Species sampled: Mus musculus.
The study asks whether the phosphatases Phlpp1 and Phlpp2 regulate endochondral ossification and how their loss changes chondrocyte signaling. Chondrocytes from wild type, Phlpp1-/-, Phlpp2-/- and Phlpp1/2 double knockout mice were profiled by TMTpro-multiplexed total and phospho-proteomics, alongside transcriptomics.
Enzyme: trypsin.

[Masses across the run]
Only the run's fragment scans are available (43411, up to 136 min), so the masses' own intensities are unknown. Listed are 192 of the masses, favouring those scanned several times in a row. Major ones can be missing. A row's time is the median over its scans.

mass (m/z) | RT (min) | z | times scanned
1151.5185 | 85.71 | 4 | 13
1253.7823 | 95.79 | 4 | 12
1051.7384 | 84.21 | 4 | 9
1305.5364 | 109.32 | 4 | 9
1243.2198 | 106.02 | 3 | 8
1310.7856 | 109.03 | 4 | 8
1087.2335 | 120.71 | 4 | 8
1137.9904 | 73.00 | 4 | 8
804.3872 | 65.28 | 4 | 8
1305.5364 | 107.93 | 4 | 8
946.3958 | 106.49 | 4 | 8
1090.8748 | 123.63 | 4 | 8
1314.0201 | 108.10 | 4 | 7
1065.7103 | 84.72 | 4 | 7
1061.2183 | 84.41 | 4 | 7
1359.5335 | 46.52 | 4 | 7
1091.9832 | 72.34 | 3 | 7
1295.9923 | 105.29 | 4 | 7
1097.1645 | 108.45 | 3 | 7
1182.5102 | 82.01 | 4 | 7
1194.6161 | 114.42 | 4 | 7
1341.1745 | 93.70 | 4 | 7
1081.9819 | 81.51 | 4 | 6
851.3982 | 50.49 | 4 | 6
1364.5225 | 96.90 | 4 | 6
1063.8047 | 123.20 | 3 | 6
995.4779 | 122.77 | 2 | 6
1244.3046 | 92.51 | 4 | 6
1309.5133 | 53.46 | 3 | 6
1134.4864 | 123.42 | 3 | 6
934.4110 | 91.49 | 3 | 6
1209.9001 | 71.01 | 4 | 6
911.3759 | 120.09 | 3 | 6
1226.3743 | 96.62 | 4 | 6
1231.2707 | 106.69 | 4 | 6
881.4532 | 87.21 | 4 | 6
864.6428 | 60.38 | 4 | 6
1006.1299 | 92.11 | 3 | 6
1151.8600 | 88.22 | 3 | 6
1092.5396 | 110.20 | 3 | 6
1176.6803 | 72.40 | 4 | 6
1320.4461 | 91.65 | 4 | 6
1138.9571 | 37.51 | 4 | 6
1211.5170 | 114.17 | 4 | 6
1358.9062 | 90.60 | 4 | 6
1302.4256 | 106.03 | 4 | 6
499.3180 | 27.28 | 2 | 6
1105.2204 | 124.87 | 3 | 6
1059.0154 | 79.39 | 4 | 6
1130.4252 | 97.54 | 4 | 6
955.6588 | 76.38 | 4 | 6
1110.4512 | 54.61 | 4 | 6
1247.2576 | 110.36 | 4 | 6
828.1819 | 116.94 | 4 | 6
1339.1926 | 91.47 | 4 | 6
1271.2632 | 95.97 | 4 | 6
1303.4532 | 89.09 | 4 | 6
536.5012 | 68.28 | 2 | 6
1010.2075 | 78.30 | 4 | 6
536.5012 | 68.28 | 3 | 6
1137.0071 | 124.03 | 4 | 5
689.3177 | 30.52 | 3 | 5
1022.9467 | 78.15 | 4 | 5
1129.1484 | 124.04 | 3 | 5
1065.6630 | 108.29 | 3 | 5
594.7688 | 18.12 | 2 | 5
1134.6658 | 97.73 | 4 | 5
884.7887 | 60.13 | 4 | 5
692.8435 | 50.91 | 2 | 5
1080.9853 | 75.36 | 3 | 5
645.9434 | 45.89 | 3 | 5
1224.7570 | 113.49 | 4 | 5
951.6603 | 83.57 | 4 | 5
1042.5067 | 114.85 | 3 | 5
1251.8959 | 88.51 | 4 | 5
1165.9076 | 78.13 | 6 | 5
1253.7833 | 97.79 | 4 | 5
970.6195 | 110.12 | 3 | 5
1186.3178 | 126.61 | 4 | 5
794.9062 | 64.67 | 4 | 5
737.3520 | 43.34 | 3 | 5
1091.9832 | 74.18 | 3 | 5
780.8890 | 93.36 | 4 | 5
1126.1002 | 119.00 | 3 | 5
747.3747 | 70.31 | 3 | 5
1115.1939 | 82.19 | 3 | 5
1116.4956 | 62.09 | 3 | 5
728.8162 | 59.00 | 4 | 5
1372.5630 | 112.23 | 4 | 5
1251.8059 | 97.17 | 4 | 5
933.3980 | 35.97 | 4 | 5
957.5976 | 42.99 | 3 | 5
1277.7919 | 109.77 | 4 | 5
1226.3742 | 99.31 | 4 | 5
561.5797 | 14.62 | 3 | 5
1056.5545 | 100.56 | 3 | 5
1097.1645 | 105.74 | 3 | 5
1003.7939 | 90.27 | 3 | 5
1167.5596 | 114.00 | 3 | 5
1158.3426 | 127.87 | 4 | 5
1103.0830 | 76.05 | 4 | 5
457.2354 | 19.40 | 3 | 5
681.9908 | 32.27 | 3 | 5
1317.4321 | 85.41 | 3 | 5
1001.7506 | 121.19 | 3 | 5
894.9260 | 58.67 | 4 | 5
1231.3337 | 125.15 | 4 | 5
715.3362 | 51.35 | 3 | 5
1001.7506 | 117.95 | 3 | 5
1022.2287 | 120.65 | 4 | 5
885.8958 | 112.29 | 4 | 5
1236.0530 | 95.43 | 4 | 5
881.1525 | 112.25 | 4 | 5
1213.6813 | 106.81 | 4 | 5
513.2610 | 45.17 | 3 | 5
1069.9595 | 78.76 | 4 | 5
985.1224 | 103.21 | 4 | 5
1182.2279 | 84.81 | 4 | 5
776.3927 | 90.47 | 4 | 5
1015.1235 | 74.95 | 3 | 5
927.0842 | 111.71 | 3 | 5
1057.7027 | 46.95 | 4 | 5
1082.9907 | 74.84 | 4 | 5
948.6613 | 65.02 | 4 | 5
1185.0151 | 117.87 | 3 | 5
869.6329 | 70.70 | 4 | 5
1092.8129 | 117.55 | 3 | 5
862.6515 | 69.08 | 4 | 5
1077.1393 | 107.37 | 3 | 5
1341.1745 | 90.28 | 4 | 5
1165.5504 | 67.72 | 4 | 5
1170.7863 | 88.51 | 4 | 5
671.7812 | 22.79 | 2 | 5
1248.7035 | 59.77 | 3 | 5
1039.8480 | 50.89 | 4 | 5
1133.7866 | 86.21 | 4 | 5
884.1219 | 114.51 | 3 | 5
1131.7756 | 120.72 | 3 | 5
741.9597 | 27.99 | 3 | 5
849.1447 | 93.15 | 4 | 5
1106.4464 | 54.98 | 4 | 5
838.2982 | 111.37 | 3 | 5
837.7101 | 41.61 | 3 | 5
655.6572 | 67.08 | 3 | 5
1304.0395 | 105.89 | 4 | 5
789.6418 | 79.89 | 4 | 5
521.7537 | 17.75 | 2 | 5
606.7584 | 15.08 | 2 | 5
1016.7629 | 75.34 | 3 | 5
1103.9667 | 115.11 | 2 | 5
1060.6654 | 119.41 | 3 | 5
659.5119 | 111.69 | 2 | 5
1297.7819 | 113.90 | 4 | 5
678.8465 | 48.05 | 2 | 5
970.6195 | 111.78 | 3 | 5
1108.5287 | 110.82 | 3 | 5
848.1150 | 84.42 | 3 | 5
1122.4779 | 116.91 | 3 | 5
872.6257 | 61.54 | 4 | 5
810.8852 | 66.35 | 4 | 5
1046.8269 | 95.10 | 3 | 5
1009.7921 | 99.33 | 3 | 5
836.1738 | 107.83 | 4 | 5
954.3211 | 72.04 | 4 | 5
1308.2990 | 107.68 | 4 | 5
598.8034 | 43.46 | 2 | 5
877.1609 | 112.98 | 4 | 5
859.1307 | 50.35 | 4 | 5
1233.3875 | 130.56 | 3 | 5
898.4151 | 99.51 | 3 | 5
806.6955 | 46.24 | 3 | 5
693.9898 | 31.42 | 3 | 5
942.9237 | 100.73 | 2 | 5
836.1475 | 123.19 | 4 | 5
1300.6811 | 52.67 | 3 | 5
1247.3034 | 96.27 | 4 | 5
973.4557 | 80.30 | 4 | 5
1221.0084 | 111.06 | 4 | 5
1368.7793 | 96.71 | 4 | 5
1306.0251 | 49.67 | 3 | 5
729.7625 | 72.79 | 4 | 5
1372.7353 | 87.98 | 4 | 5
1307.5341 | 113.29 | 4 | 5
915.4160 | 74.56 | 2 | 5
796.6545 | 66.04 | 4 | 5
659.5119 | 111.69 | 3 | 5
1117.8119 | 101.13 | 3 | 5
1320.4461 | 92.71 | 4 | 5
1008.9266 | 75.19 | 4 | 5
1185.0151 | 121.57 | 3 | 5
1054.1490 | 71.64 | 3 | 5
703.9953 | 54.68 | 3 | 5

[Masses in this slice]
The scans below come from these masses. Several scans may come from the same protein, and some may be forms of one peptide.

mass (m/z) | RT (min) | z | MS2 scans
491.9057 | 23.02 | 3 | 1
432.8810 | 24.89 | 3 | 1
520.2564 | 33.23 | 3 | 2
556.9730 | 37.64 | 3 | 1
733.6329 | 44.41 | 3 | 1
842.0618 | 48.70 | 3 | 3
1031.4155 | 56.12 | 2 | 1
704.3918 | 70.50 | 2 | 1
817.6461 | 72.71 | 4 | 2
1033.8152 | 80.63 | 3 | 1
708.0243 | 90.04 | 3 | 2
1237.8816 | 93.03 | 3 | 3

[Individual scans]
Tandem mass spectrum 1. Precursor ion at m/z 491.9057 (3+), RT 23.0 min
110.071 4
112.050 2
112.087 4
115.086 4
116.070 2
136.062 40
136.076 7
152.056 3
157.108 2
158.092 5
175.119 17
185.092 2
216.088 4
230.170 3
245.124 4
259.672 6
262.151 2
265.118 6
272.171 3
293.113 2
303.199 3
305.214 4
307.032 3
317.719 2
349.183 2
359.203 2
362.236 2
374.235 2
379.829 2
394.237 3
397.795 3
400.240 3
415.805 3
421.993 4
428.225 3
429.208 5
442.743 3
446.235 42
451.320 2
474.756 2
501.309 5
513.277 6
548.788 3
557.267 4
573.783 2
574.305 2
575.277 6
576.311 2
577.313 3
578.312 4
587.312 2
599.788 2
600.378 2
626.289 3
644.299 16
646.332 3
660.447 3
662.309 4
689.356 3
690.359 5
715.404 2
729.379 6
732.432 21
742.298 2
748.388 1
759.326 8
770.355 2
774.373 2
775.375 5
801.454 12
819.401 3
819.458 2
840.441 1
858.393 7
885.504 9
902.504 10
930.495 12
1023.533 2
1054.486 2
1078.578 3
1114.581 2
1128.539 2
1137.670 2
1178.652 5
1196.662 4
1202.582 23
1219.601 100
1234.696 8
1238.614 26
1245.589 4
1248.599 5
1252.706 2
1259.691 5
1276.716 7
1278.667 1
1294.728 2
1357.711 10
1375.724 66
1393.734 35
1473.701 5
Ions assigned:
175.119 → y1
262.151 → y2
349.183 → y3
446.235 → y4
575.277 → y5
362.236 → b1
259.672 → b2 2+
732.432 → b4
157.108 → y1-H2O
158.092 → y1-NH3
245.124 → y2-NH3
428.225 → y4-H2O
429.208 → y4-NH3
557.267 → y5-H2O
644.299 → y6-H3PO4
759.326 → y7-H3PO4
858.393 → y8-H3PO4
501.309 → b2-NH3
600.378 → b3-NH3
715.404 → b4-NH3
801.454 → b5-H3PO4
930.495 → b6-H3PO4
1114.581 → b8-H3PO4
1473.701 → parent
112.087 → Imm-R-NH3
305.214 → cleaved tag
Ranked matches: {"[TMTpro]-GRVDS[Phospho]EPSSR": "confident, 99%"}
From: PHD and RING finger domain-containing protein 1 (Phrf1, A6H619)

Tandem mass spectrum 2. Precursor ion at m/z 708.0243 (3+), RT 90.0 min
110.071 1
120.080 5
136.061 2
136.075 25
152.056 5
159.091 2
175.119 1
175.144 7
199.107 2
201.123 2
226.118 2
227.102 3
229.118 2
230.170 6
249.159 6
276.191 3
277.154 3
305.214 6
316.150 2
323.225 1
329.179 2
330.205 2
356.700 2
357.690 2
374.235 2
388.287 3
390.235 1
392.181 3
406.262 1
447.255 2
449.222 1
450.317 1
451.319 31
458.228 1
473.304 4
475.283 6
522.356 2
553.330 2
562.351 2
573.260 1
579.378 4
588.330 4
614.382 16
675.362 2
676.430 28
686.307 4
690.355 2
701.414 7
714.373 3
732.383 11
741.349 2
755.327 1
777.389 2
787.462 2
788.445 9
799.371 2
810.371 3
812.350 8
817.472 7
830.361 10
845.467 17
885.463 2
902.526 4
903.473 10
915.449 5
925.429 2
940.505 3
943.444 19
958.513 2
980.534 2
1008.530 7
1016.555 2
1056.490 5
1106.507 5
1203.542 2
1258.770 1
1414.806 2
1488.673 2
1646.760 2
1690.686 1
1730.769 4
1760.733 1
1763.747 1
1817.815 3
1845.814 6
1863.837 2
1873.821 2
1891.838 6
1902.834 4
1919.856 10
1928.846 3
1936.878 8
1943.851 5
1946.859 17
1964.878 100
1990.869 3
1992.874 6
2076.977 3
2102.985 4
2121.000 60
Ions assigned:
451.319 → y1
614.382 → y2
701.414 → y3
788.445 → y4
903.473 → y5
1016.555 → y6
675.362 → y9 2+
686.307 → b3
830.361 → b5
943.444 → b6
1106.507 → b7
885.463 → y5-H2O
473.304 → b2-H3PO4
588.330 → b3-H3PO4
755.327 → b4-H2O
732.383 → b5-H3PO4
812.350 → b5-H2O
845.467 → b6-H3PO4
925.429 → b6-H2O
1008.530 → b7-H3PO4
915.449 → a6
316.150 → internal LDS
390.235 → internal IYL
392.181 → internal YLD
136.075 → Imm-Y
305.214 → cleaved tag
Ranked matches: {"[TMTpro]-S[Phospho]VDSGIYLDSSYK[TMTpro]": "confident, 99%"}
From: Caspase-3 (Casp3, P70677)

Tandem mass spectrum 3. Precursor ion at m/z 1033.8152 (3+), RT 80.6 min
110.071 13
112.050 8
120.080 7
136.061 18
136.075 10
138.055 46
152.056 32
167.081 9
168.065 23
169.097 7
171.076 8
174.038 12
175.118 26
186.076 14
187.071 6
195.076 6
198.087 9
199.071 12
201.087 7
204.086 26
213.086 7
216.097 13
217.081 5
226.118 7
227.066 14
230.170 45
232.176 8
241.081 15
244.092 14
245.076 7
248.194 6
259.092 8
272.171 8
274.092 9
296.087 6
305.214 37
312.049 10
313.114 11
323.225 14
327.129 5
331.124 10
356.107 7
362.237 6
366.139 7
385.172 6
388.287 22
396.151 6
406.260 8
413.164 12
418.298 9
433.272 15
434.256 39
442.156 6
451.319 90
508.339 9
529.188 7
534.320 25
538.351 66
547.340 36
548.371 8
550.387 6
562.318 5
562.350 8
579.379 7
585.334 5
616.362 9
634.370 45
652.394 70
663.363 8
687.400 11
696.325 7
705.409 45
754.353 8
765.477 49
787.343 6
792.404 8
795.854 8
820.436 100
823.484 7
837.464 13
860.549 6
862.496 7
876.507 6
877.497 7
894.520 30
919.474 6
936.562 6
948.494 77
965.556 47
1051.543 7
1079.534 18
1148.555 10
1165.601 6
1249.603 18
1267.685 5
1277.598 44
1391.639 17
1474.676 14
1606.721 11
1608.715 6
Ions assigned:
451.319 → y1
538.351 → y2
652.394 → y3
765.477 → y4
894.520 → y5
965.556 → y6
434.256 → b1
547.340 → b2
634.370 → b3
705.409 → b4
820.436 → b5
948.494 → b6
1079.534 → b7
876.507 → y5-H2O
877.497 → y5-NH3
616.362 → b3-H2O
687.400 → b4-H2O
1148.555 → b8-H3PO4
1277.598 → b9-H3PO4
1391.639 → b10-H3PO4
406.260 → a1
1051.543 → a7
187.071 → internal AD
198.087 → internal NT-H2O
199.071 → internal TD-H2O
201.087 → internal AE
216.097 → internal NT
217.081 → internal TD
244.092 → internal DQ
313.114 → internal NTD-H2O
331.124 → internal NTD
305.214 → cleaved tag
Ranked matches: {"[TMTpro]-ELSADQMS[Phospho]ENTDQSDVAELNSK[TMTpro]": "fairly confident, 90%", "[TMTpro]-ELSADQMSENTDQS[Phospho]DVAELNSK[TMTpro]": "doubtful, 5%"}
From: Zinc finger transcription factor Trps1 (Trps1, Q925H1)

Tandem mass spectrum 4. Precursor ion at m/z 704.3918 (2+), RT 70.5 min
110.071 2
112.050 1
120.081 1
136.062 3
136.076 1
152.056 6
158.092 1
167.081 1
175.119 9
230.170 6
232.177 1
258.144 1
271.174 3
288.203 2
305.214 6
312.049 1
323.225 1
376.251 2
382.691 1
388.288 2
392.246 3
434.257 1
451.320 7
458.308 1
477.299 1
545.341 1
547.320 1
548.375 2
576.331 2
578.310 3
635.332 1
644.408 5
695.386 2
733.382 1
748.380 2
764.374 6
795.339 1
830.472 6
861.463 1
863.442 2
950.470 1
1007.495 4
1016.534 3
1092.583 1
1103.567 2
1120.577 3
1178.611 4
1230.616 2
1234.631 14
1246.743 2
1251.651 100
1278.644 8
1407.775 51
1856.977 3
Ions assigned:
175.119 → y1
288.203 → y2
458.308 → y4
545.341 → y5
644.408 → y6
830.472 → y8
1016.534 → y10
392.246 → b1
578.310 → b3
635.332 → b4
764.374 → b5
863.442 → b6
950.470 → b7
1007.495 → b8
1120.577 → b9
158.092 → y1-NH3
271.174 → y2-NH3
1092.583 → a9
695.386 → parent-H2O 2+
1407.775 → parent
305.214 → cleaved tag
Ranked matches: {"[TMTpro]-SGEGEVSGLLR": "confident, 99%"}
From: Transcription intermediary factor 1-beta (Trim28, Q62318)

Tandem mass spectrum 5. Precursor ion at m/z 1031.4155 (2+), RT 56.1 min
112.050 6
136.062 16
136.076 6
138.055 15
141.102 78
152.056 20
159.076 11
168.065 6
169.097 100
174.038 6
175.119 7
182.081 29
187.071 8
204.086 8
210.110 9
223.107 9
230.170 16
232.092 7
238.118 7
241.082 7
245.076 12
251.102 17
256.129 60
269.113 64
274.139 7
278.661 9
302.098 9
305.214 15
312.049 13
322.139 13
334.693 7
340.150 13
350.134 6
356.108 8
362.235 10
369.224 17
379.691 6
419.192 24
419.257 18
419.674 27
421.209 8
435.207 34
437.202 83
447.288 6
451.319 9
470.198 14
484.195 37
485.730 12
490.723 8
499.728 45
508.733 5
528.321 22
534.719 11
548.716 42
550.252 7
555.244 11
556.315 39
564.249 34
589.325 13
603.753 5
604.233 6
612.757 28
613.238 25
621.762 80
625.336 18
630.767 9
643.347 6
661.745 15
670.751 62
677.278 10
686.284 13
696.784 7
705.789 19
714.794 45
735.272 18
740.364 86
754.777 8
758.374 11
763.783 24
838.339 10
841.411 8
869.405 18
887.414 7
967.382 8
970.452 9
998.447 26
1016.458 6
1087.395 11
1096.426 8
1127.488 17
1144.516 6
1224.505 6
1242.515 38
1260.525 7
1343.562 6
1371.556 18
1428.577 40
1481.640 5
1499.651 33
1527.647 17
Ions assigned:
182.081 → y1
269.113 → y2
340.150 → y3
437.202 → y4
362.235 → b1
419.257 → b2
556.315 → b3
838.339 → b5
967.382 → b6
1096.426 → b7
613.238 → b8 2+
670.751 → b9 2+
735.272 → b10 2+
763.783 → b11 2+
251.102 → y2-H2O
322.139 → y3-H2O
419.192 → y4-H2O
625.336 → b4-H3PO4
740.364 → b5-H3PO4
869.405 → b6-H3PO4
998.447 → b7-H3PO4
1127.488 → b8-H3PO4
564.249 → b8-H3PO4 2+
604.233 → b8-H2O 2+
1242.515 → b9-H3PO4
621.762 → b9-H3PO4 2+
661.745 → b9-H2O 2+
1371.556 → b10-H3PO4
686.284 → b10-H3PO4 2+
1428.577 → b11-H3PO4
714.794 → b11-H3PO4 2+
754.777 → b11-H2O 2+
1527.647 → b12-H3PO4
528.321 → a3
141.102 → internal PA-CO
159.076 → internal AS
169.097 → internal PA
187.071 → internal EG
238.118 → internal PAS-H2O
245.076 → internal DE
256.129 → internal PAS
302.098 → internal DEG
136.076 → Imm-Y
305.214 → cleaved tag
Ranked matches: {"[TMTpro]-GGHS[Phospho]DEEEDEGVPASY": "confident, 99%"}
From: Golgi-specific brefeldin A-resistance guanine nucleotide exchange factor 1 (Gbf1, Q6DFZ1)

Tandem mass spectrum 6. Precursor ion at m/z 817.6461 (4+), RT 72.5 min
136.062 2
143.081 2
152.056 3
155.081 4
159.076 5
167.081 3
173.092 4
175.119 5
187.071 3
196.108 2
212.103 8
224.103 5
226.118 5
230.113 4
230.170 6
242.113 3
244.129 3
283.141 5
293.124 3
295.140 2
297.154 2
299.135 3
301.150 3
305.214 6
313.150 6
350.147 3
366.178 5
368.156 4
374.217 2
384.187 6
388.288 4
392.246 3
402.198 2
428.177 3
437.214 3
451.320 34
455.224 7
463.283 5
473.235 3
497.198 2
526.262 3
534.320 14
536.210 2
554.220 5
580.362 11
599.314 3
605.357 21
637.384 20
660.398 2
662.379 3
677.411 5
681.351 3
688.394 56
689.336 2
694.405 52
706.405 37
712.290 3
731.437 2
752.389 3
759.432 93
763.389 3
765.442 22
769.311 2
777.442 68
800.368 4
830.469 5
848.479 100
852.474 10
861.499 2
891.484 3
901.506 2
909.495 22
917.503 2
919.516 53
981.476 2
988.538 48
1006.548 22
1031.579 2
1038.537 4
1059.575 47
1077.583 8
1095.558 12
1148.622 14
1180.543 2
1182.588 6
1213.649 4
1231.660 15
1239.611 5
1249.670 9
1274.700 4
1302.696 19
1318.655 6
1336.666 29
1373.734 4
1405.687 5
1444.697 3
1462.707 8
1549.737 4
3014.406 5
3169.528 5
Ions assigned:
451.320 → y1
580.362 → y2
637.384 → y3
694.405 → y4
765.442 → y5
852.474 → y6
909.495 → y7
1038.537 → y8
1095.558 → y9
1182.588 → y10
1239.611 → y11
1336.666 → y12
392.246 → b1
463.283 → b2
534.320 → b3
605.357 → b4
706.405 → b5
777.442 → b6
848.479 → b7
919.516 → b8
1006.548 → b9
1077.583 → b10
1148.622 → b11
1249.670 → b12
374.217 → y5-H2O 2+
891.484 → y7-H2O
1318.655 → y12-H2O
1405.687 → y13-H3PO4
1462.707 → y14-H3PO4
1549.737 → y15-H3PO4
688.394 → b5-H2O
759.432 → b6-H2O
830.469 → b7-H2O
901.506 → b8-H2O
988.538 → b9-H2O
1059.575 → b10-H2O
1231.660 → b12-H2O
1302.696 → b13-H2O
1373.734 → b14-H2O
143.081 → internal AA
155.081 → internal PG
159.076 → internal AS
173.092 → internal AT
187.071 → internal GE
212.103 → internal AAS-H2O
224.103 → internal PGS-H2O
226.118 → internal AAT-H2O
230.113 → internal AAS
242.113 → internal PGS
244.129 → internal AAT
299.135 → internal PGSG
301.150 → internal AAAS
428.177 → internal PGSGE
305.214 → cleaved tag
Ranked matches: {"[TMTpro]-SAAATAAASAATAASAASGS[Phospho]PGSGEGSAGGEK[TMTpro]": "fairly confident, 95%"}
From: Transcription intermediary factor 1-beta (Trim28, Q62318)

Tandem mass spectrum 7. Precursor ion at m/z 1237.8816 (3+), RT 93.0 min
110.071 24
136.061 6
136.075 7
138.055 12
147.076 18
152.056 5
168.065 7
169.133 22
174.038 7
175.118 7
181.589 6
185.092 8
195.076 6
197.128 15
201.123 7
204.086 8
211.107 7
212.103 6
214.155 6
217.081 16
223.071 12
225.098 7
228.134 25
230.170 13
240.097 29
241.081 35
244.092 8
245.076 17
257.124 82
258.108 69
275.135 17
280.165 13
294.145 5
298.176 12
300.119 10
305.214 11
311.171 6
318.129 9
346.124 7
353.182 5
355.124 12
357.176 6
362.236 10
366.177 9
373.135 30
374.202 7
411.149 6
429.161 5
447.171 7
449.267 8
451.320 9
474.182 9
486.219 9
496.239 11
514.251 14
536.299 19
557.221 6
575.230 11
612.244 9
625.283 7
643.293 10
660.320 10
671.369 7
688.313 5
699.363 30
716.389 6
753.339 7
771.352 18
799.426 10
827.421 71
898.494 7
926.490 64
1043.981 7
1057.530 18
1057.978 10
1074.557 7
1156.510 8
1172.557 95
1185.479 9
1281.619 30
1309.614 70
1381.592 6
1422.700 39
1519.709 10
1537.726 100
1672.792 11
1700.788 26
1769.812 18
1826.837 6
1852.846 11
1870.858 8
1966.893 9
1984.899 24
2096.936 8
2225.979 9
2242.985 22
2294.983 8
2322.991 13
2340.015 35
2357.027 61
Ions assigned:
147.076 → y1
275.135 → y2
374.202 → y3
362.236 → b1
449.267 → b2
536.299 → b3
699.363 → b4
827.421 → b5
926.490 → b6
1057.530 → b7
1172.557 → b8
1309.614 → b9
1422.700 → b10
1537.726 → b11
1700.788 → b12
257.124 → y2-H2O
258.108 → y2-NH3
357.176 → y3-NH3
1826.837 → y16-H2O
1519.709 → b11-H2O
1769.812 → b13-H3PO4
1870.858 → b14-H3PO4
1984.899 → b15-H3PO4
2242.985 → b17-H3PO4
2357.027 → b18-H3PO4
671.369 → a4
799.426 → a5
898.494 → a6
1281.619 → a9
1672.792 → a12
169.133 → internal PV-CO
197.128 → internal PV
201.123 → internal VT
212.103 → internal NP
217.081 → internal TD
228.134 → internal QV
244.092 → internal NE
245.076 → internal DE
280.165 → internal PVT-H2O
298.176 → internal PVT
300.119 → internal TTD-H2O
311.171 → internal NPV
318.129 → internal TTD
346.124 → internal TDE
355.124 → internal NEE-H2O
366.177 → internal DHL
373.135 → internal NEE
447.171 → internal TTDE
474.182 → internal TNEE
486.219 → internal DEQI
514.251 → internal PVTTD
643.293 → internal PVTTDE
110.071 → Imm-H
136.075 → Imm-Y
305.214 → cleaved tag
Ranked matches: {"[TMTpro]-GSSYQVMDHLDYS[Phospho]TNEENPVTTDEQIVQQ": "leaning, 65%", "[TMTpro]-GSSYQVMDHLDYST[Phospho]NEENPVTTDEQIVQQ": "doubtful, 30%"}
From: Signal peptide peptidase-like 2A (Sppl2a, Q9JJF9)

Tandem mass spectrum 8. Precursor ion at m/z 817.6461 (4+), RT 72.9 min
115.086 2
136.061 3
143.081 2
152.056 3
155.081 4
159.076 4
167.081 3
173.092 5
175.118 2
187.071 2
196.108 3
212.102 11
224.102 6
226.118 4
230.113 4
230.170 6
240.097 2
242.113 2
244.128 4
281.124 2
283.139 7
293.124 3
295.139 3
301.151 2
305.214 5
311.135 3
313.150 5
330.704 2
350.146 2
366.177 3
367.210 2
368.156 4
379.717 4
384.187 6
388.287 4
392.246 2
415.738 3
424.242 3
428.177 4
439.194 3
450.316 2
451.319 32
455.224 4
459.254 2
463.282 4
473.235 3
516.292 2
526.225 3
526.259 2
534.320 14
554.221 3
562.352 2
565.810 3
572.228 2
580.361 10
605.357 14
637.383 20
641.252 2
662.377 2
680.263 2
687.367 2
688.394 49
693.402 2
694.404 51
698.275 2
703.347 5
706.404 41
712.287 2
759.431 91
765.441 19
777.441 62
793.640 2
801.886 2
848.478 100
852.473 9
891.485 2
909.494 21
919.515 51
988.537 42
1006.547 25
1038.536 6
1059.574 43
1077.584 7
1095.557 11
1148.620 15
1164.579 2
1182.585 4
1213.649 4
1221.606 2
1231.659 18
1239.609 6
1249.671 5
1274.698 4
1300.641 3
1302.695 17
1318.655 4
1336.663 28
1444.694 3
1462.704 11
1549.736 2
The same precursor as scan 6 and at about the same time. Shared peaks include scan 6's y5, y6, y7, y8, y9, y10, y11 and y12.
Ions assigned:
451.319 → y1
580.361 → y2
637.383 → y3
694.404 → y4
765.441 → y5
852.473 → y6
909.494 → y7
1038.536 → y8
1095.557 → y9
1182.585 → y10
1239.609 → y11
1336.663 → y12
392.246 → b1
463.282 → b2
534.320 → b3
605.357 → b4
706.404 → b5
777.441 → b6
848.478 → b7
919.515 → b8
1006.547 → b9
1077.584 → b10
1148.620 → b11
1249.671 → b12
562.352 → y2-H2O
891.485 → y7-H2O
1164.579 → y10-H2O
1221.606 → y11-H2O
1318.655 → y12-H2O
703.347 → y13-H3PO4 2+
1462.704 → y14-H3PO4
1549.736 → y15-H3PO4
688.394 → b5-H2O
759.431 → b6-H2O
988.537 → b9-H2O
1059.574 → b10-H2O
1231.659 → b12-H2O
1302.695 → b13-H2O
115.086 → internal AA-CO
143.081 → internal AA
155.081 → internal PG
159.076 → internal AS
173.092 → internal AT
187.071 → internal GE
212.102 → internal AAS-H2O
224.102 → internal PGS-H2O
226.118 → internal AAT-H2O
230.113 → internal AAS
242.113 → internal PGS
244.128 → internal AAT
301.151 → internal AAAS
428.177 → internal PGSGE
305.214 → cleaved tag
Ranked matches: {"[TMTpro]-SAAATAAASAATAASAASGS[Phospho]PGSGEGSAGGEK[TMTpro]": "fairly confident, 95%"}
From: Transcription intermediary factor 1-beta (Trim28, Q62318)

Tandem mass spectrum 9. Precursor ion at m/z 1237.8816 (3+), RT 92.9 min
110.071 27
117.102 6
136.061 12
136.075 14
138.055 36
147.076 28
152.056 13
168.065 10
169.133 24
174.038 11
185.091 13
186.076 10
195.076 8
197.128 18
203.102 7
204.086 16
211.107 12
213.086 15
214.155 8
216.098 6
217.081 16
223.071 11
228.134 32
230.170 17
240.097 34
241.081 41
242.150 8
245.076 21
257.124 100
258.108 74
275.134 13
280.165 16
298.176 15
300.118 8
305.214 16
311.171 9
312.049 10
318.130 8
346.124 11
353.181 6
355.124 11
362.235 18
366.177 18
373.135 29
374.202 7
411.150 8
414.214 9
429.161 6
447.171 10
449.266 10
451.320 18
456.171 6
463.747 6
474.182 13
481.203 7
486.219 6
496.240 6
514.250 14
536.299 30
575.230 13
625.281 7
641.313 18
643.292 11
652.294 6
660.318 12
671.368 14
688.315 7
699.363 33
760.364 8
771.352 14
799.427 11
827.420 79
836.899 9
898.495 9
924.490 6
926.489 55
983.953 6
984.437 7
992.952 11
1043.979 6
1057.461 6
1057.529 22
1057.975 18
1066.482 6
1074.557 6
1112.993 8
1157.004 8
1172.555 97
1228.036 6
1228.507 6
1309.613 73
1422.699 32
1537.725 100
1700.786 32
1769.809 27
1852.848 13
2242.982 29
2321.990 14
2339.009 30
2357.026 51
Ions assigned:
147.076 → y1
275.134 → y2
374.202 → y3
362.235 → b1
449.266 → b2
536.299 → b3
699.363 → b4
827.420 → b5
926.489 → b6
1057.529 → b7
1172.555 → b8
1309.613 → b9
1422.699 → b10
1537.725 → b11
1700.786 → b12
257.124 → y2-H2O
258.108 → y2-NH3
760.364 → b11-H2O 2+
1769.809 → b13-H3PO4
992.952 → b15-H3PO4 2+
2242.982 → b17-H3PO4
2357.026 → b18-H3PO4
671.368 → a4
799.427 → a5
898.495 → a6
169.133 → internal PV-CO
185.091 → internal TT-H2O
197.128 → internal PV
203.102 → internal TT
214.155 → internal QI-CO
216.098 → internal TN
217.081 → internal TD
228.134 → internal QV
242.150 → internal QI
245.076 → internal DE
280.165 → internal PVT-H2O
298.176 → internal PVT
300.118 → internal TTD-H2O
311.171 → internal NPV
318.130 → internal TTD
346.124 → internal TDE
355.124 → internal NEE-H2O
366.177 → internal DHL
373.135 → internal NEE
447.171 → internal TTDE
474.182 → internal TNEE
481.203 → internal DHLD
486.219 → internal DEQI
514.250 → internal PVTTD
643.292 → internal PVTTDE
110.071 → Imm-H
136.075 → Imm-Y
305.214 → cleaved tag
Ranked matches: {"[TMTpro]-GSSYQVMDHLDYS[Phospho]TNEENPVTTDEQIVQQ": "leaning, 75%", "[TMTpro]-GSSYQVMDHLDYST[Phospho]NEENPVTTDEQIVQQ": "doubtful, 25%"}
From: Signal peptide peptidase-like 2A (Sppl2a, Q9JJF9)

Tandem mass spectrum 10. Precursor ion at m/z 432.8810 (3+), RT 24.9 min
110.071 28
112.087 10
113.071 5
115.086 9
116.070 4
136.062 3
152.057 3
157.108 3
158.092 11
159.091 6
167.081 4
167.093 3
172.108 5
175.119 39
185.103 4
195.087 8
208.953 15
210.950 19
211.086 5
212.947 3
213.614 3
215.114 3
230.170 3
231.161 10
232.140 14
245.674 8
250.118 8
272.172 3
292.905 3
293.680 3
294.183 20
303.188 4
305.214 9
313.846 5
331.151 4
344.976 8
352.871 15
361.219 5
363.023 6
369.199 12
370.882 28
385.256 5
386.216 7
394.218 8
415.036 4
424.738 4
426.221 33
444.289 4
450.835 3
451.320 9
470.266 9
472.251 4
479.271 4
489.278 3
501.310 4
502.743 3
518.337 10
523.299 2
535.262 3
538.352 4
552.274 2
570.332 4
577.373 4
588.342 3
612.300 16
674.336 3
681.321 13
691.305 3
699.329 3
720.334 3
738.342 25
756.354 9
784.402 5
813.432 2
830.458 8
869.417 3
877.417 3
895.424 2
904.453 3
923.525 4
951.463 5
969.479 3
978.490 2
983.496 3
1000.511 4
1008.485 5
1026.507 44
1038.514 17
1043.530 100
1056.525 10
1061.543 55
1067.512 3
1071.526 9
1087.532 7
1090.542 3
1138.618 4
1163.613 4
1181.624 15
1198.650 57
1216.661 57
Ions assigned:
175.119 → y1
232.140 → y2
369.199 → y3
185.103 → y3 2+
426.221 → y4
213.614 → y4 2+
612.300 → y5
231.161 → b1 2+
518.337 → b2
157.108 → y1-H2O
158.092 → y1-NH3
215.114 → y2-NH3
681.321 → y6-H3PO4
738.342 → y7-H3PO4
501.310 → b2-NH3
294.183 → b3-H3PO4 2+
830.458 → b5-H3PO4
110.071 → Imm-H
112.087 → Imm-R-NH3
159.091 → Imm-W
305.214 → cleaved tag
Ranked matches: {"[TMTpro]-RGS[Phospho]WGHGR": "confident, 99%"}
From: PHD and RING finger domain-containing protein 1 (Phrf1, A6H619)

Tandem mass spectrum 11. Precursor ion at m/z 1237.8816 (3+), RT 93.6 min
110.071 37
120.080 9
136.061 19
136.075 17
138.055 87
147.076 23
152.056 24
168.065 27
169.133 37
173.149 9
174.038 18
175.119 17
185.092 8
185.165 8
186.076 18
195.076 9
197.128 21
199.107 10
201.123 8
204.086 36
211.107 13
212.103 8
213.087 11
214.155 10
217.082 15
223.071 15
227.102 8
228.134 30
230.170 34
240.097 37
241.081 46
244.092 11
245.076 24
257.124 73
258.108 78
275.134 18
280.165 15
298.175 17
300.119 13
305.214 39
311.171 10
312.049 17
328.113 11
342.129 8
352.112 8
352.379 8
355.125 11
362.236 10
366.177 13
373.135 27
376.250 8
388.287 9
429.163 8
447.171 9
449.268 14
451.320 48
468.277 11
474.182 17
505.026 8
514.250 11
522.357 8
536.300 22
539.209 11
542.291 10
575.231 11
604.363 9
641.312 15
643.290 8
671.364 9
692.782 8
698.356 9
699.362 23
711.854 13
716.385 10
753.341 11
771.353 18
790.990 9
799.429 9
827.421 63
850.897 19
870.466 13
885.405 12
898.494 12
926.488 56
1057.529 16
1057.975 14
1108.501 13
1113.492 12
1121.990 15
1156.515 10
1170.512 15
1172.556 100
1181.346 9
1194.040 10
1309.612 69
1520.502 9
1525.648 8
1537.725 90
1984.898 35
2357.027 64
Ions assigned:
147.076 → y1
275.134 → y2
362.236 → b1
449.268 → b2
536.300 → b3
699.362 → b4
827.421 → b5
926.488 → b6
1057.529 → b7
1172.556 → b8
1309.612 → b9
711.854 → b10 2+
1537.725 → b11
850.897 → b12 2+
257.124 → y2-H2O
258.108 → y2-NH3
885.405 → b13-H3PO4 2+
1984.898 → b15-H3PO4
1121.990 → b17-H3PO4 2+
2357.027 → b18-H3PO4
671.364 → a4
799.429 → a5
898.494 → a6
280.165 → internal PVT-H2O
298.175 → internal PVT
311.171 → internal NPV
355.125 → internal NEE-H2O
366.177 → internal DHL
373.135 → internal NEE
447.171 → internal TTDE
474.182 → internal TNEE
514.250 → internal PVTTD
643.290 → internal PVTTDE
110.071 → Imm-H
136.075 → Imm-Y
305.214 → cleaved tag
Ranked matches: {"[TMTpro]-GSSYQVMDHLDYS[Phospho]TNEENPVTTDEQIVQQ": "fairly confident, 85%", "[TMTpro]-GSSYQVMDHLDYST[Phospho]NEENPVTTDEQIVQQ": "doubtful, 10%"}
From: Signal peptide peptidase-like 2A (Sppl2a, Q9JJF9)

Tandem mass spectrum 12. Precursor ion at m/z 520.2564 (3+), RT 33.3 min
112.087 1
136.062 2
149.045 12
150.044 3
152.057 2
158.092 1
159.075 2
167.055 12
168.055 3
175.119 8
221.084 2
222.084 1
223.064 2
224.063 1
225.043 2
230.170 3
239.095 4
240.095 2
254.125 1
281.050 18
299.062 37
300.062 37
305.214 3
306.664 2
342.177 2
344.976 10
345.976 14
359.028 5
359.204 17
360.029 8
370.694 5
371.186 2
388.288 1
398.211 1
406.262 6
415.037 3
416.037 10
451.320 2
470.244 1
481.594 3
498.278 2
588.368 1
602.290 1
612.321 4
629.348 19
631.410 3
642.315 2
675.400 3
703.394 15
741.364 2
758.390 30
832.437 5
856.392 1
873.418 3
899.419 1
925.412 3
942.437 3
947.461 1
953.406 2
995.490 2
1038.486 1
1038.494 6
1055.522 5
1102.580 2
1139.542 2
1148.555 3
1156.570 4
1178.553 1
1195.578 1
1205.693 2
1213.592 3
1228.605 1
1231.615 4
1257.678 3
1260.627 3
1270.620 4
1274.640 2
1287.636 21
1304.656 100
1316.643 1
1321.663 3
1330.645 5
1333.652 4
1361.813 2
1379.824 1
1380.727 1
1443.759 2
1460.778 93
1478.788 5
Ions assigned:
175.119 → y1
359.204 → y3
629.348 → y5
758.390 → y6
873.418 → y7
406.262 → b1
158.092 → y1-NH3
342.177 → y3-NH3
498.278 → y4-NH3
612.321 → y5-NH3
306.664 → y5-NH3 2+
741.364 → y6-NH3
370.694 → y6-H2O 2+
371.186 → y6-NH3 2+
856.392 → y7-NH3
942.437 → y8-H3PO4
1055.522 → y9-H3PO4
588.368 → b3-H3PO4
703.394 → b4-H3PO4
832.437 → b5-H3PO4
1102.580 → b7-H3PO4
112.087 → Imm-R-NH3
305.214 → cleaved tag
Ranked matches: {"[TMTpro]-TLS[Phospho]DENRPSR": "confident, 99%"}
From: PHD and RING finger domain-containing protein 1 (Phrf1, A6H619)

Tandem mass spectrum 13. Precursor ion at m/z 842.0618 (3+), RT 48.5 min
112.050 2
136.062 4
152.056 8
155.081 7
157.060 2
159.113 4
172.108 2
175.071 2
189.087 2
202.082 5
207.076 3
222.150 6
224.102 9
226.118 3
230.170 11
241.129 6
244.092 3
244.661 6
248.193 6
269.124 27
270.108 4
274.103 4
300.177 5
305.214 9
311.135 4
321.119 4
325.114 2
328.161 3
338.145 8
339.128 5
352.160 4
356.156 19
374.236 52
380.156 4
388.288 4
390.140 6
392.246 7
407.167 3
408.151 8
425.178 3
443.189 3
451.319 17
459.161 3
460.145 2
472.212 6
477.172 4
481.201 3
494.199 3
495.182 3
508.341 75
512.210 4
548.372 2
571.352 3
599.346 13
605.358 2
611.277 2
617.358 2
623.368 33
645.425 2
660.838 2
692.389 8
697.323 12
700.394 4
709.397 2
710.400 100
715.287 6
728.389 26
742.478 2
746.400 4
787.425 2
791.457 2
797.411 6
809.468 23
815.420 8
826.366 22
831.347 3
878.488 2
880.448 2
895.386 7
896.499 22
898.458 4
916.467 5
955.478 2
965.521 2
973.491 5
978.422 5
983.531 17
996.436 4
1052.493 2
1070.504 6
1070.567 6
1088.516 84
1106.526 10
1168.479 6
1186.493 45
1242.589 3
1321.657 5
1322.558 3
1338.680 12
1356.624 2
Ions assigned:
451.319 → y1
508.341 → y2
623.368 → y3
710.400 → y4
809.468 → y5
896.499 → y6
983.531 → y7
1070.567 → y8
1338.680 → y11
472.212 → b1
697.323 → b3
826.366 → b4
1186.493 → b8
605.358 → y3-H2O
692.389 → y4-H2O
791.457 → y5-H2O
878.488 → y6-H2O
965.521 → y7-H2O
1321.657 → y11-NH3
660.838 → y11-H2O 2+
599.346 → b3-H3PO4
728.389 → b4-H3PO4
815.420 → b5-H3PO4
895.386 → b5-H2O
916.467 → b6-H3PO4
996.436 → b6-H2O
973.491 → b7-H3PO4
1088.516 → b8-H3PO4
1168.479 → b8-H2O
1242.589 → b10-H3PO4
1322.558 → b10-H2O
1356.624 → b11-H3PO4
155.081 → internal PG
157.060 → internal SS-H2O
175.071 → internal SS
189.087 → internal ST
202.082 → internal NS
226.118 → internal PQ
269.124 → internal PGN
270.108 → internal GDP
274.103 → internal TGD
356.156 → internal PGNS
443.189 → internal PGNSS
305.214 → cleaved tag
Ranked matches: {"[TMTpro]-S[Phospho]PQESTGDPGNSSSVSDGK[TMTpro]": "confident, 99%"}
From: Zinc finger transcription factor Trps1 (Trps1, Q925H1)

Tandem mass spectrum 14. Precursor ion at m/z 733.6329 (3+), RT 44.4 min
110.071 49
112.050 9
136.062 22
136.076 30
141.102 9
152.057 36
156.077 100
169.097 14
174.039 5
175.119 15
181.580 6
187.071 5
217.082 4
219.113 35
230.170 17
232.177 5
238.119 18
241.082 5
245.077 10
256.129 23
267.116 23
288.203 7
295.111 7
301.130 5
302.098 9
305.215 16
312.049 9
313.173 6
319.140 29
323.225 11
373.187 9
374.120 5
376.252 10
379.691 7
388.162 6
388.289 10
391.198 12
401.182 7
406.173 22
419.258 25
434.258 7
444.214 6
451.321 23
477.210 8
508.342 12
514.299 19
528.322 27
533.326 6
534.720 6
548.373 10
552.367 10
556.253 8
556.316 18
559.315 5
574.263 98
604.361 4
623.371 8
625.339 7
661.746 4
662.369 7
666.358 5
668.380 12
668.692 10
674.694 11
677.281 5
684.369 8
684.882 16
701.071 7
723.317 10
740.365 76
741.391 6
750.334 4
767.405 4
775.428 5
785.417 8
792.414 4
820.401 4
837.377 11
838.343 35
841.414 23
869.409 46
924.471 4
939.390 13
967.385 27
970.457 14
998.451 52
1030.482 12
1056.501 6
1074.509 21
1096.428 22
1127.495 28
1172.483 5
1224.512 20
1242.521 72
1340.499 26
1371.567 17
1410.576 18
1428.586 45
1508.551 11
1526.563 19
Compared with scan 5, the neutral mass is about 137.06 Da heavier. Shared peaks include scan 5's b2, b3, b5, b6 and b7. Moved by the same mass: that scan's y1 to 319.140 (y2 here), y2 to 406.173 (y3 here), y3 to 477.210 (y4 here), y4 to 574.263 (y5 here).
Ions assigned:
156.077 → y1
319.140 → y2
406.173 → y3
477.210 → y4
574.263 → y5
419.258 → b2
556.316 → b3
723.317 → b4
838.343 → b5
967.385 → b6
1096.428 → b7
1340.499 → b9
1526.563 → b11
301.130 → y2-H2O
388.162 → y3-H2O
556.253 → y5-H2O
625.339 → b4-H3PO4
313.173 → b4-H3PO4 2+
740.365 → b5-H3PO4
869.409 → b6-H3PO4
998.451 → b7-H3PO4
1127.495 → b8-H3PO4
1242.521 → b9-H3PO4
661.746 → b9-H2O 2+
1371.567 → b10-H3PO4
1428.586 → b11-H3PO4
1508.551 → b11-H2O
528.322 → a3
939.390 → a6
141.102 → internal PA-CO
169.097 → internal PA
187.071 → internal EG
217.082 → internal DE-CO
238.119 → internal PAS-H2O
245.077 → internal DE
256.129 → internal PAS
302.098 → internal DEG
374.120 → internal DEE
110.071 → Imm-H
136.076 → Imm-Y
305.215 → cleaved tag
Ranked matches: {"[TMTpro]-GGHS[Phospho]DEEEDEGVPASYH": "confident, 99%"}
From: Golgi-specific brefeldin A-resistance guanine nucleotide exchange factor 1 (Gbf1, Q6DFZ1)

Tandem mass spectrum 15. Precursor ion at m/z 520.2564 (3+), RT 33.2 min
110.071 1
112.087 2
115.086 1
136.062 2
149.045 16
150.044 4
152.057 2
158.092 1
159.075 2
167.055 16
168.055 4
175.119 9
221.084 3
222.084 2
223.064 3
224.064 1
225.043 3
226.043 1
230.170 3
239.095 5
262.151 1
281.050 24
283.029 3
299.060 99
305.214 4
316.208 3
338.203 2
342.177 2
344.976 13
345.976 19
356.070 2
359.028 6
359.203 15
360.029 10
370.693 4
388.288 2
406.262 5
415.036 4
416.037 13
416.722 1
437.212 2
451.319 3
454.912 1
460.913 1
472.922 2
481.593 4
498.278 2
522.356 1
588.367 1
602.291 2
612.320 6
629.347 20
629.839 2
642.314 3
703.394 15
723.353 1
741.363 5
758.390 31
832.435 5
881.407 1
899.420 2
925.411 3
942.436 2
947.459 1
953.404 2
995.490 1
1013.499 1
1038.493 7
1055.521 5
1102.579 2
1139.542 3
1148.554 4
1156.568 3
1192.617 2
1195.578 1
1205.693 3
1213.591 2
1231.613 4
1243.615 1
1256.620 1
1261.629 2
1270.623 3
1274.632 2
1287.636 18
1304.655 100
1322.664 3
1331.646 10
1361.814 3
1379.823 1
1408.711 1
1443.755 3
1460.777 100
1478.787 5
Same precursor as scan 12 and at about the same time. The peaks in common include scan 12's b1, y1, y3, y5 and y6.
Ions assigned:
175.119 → y1
262.151 → y2
359.203 → y3
629.347 → y5
758.390 → y6
437.212 → y7 2+
406.262 → b1
158.092 → y1-NH3
342.177 → y3-NH3
498.278 → y4-NH3
612.320 → y5-NH3
741.363 → y6-NH3
370.693 → y6-H2O 2+
942.436 → y8-H3PO4
1055.521 → y9-H3PO4
588.367 → b3-H3PO4
703.394 → b4-H3PO4
832.435 → b5-H3PO4
1102.579 → b7-H3PO4
112.087 → Imm-R-NH3
305.214 → cleaved tag
Ranked matches: {"[TMTpro]-TLS[Phospho]DENRPSR": "confident, 99%"}
From: PHD and RING finger domain-containing protein 1 (Phrf1, A6H619)

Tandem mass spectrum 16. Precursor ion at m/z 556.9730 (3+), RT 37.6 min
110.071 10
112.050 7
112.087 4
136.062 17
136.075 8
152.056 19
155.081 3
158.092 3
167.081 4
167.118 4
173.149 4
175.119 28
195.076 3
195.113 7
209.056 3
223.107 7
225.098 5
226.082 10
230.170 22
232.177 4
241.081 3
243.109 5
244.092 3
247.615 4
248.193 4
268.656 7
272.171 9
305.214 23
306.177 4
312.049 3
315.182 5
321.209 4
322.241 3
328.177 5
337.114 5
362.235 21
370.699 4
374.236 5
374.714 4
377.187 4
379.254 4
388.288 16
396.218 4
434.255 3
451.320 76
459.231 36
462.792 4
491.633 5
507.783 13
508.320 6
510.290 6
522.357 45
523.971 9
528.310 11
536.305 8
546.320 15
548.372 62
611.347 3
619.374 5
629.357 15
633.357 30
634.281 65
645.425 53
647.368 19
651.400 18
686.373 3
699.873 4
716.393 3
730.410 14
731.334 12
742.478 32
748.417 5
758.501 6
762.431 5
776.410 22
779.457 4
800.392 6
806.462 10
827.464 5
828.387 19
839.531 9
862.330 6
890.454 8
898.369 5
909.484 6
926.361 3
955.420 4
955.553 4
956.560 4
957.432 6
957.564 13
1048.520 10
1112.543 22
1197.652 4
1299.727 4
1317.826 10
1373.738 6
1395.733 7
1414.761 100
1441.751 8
Ions assigned:
451.320 → y1
522.357 → y2
651.400 → y3
779.457 → y4
362.235 → b1
546.320 → b3
647.368 → b4
776.410 → b5
890.454 → b6
762.431 → y4-NH3
528.310 → b3-H2O
629.357 → b4-H2O
619.374 → a4
748.417 → a5
305.214 → cleaved tag
Ranked matches: {"[TMTpro]-GPSTENQEAK[TMTpro]": "confident, 99%"}
From: Golgi-specific brefeldin A-resistance guanine nucleotide exchange factor 1 (Gbf1, Q6DFZ1)

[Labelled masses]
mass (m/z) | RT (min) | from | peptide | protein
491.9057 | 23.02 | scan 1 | [TMTpro]-GRVDS[Phospho]EPSSR | Phrf1
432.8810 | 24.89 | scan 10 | [TMTpro]-RGS[Phospho]WGHGR | Phrf1
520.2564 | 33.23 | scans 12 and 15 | [TMTpro]-TLS[Phospho]DENRPSR | Phrf1
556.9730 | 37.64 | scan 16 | [TMTpro]-GPSTENQEAK[TMTpro] | Gbf1
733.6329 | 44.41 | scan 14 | [TMTpro]-GGHS[Phospho]DEEEDEGVPASYH | Gbf1
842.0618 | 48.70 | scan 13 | [TMTpro]-S[Phospho]PQESTGDPGNSSSVSDGK[TMTpro] | Trps1
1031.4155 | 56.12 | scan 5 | [TMTpro]-GGHS[Phospho]DEEEDEGVPASY | Gbf1
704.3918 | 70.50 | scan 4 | [TMTpro]-SGEGEVSGLLR | Trim28
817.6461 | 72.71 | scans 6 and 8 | [TMTpro]-SAAATAAASAATAASAASGS[Phospho]PGSGEGSAGGEK[TMTpro] | Trim28
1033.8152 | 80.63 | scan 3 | [TMTpro]-ELSADQMS[Phospho]ENTDQSDVAELNSK[TMTpro] (site uncertain) | Trps1
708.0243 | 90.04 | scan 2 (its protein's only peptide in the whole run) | [TMTpro]-S[Phospho]VDSGIYLDSSYK[TMTpro] | Casp3 (rests on one peptide)
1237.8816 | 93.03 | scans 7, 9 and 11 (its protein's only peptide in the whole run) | [TMTpro]-GSSYQVMDHLDYS[Phospho]TNEENPVTTDEQIVQQ (site uncertain) | Sppl2a (rests on one peptide)

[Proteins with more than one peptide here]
- Scans 1, 10, 12 and 15: 3 peptides of PHD and RING finger domain-containing protein 1 (Phrf1, A6H619). These scans cover residues 620-629, 727-736 and 1090-1097 of its 1682 residues.
- Scans 3 and 13: 2 peptides of Zinc finger transcription factor Trps1 (Trps1, Q925H1). These scans cover residues 36-57 and 1041-1059 of its 1281 residues.
- Scans 4, 6 and 8: 2 peptides of Transcription intermediary factor 1-beta (Trim28, Q62318). These scans cover residues 4-35 and 473-483 of its 834 residues.
- Scans 5, 14 and 16: 3 peptides of Golgi-specific brefeldin A-resistance guanine nucleotide exchange factor 1 (Gbf1, Q6DFZ1). These scans cover residues 1095-1104 and 1474-1490 of its 1861 residues.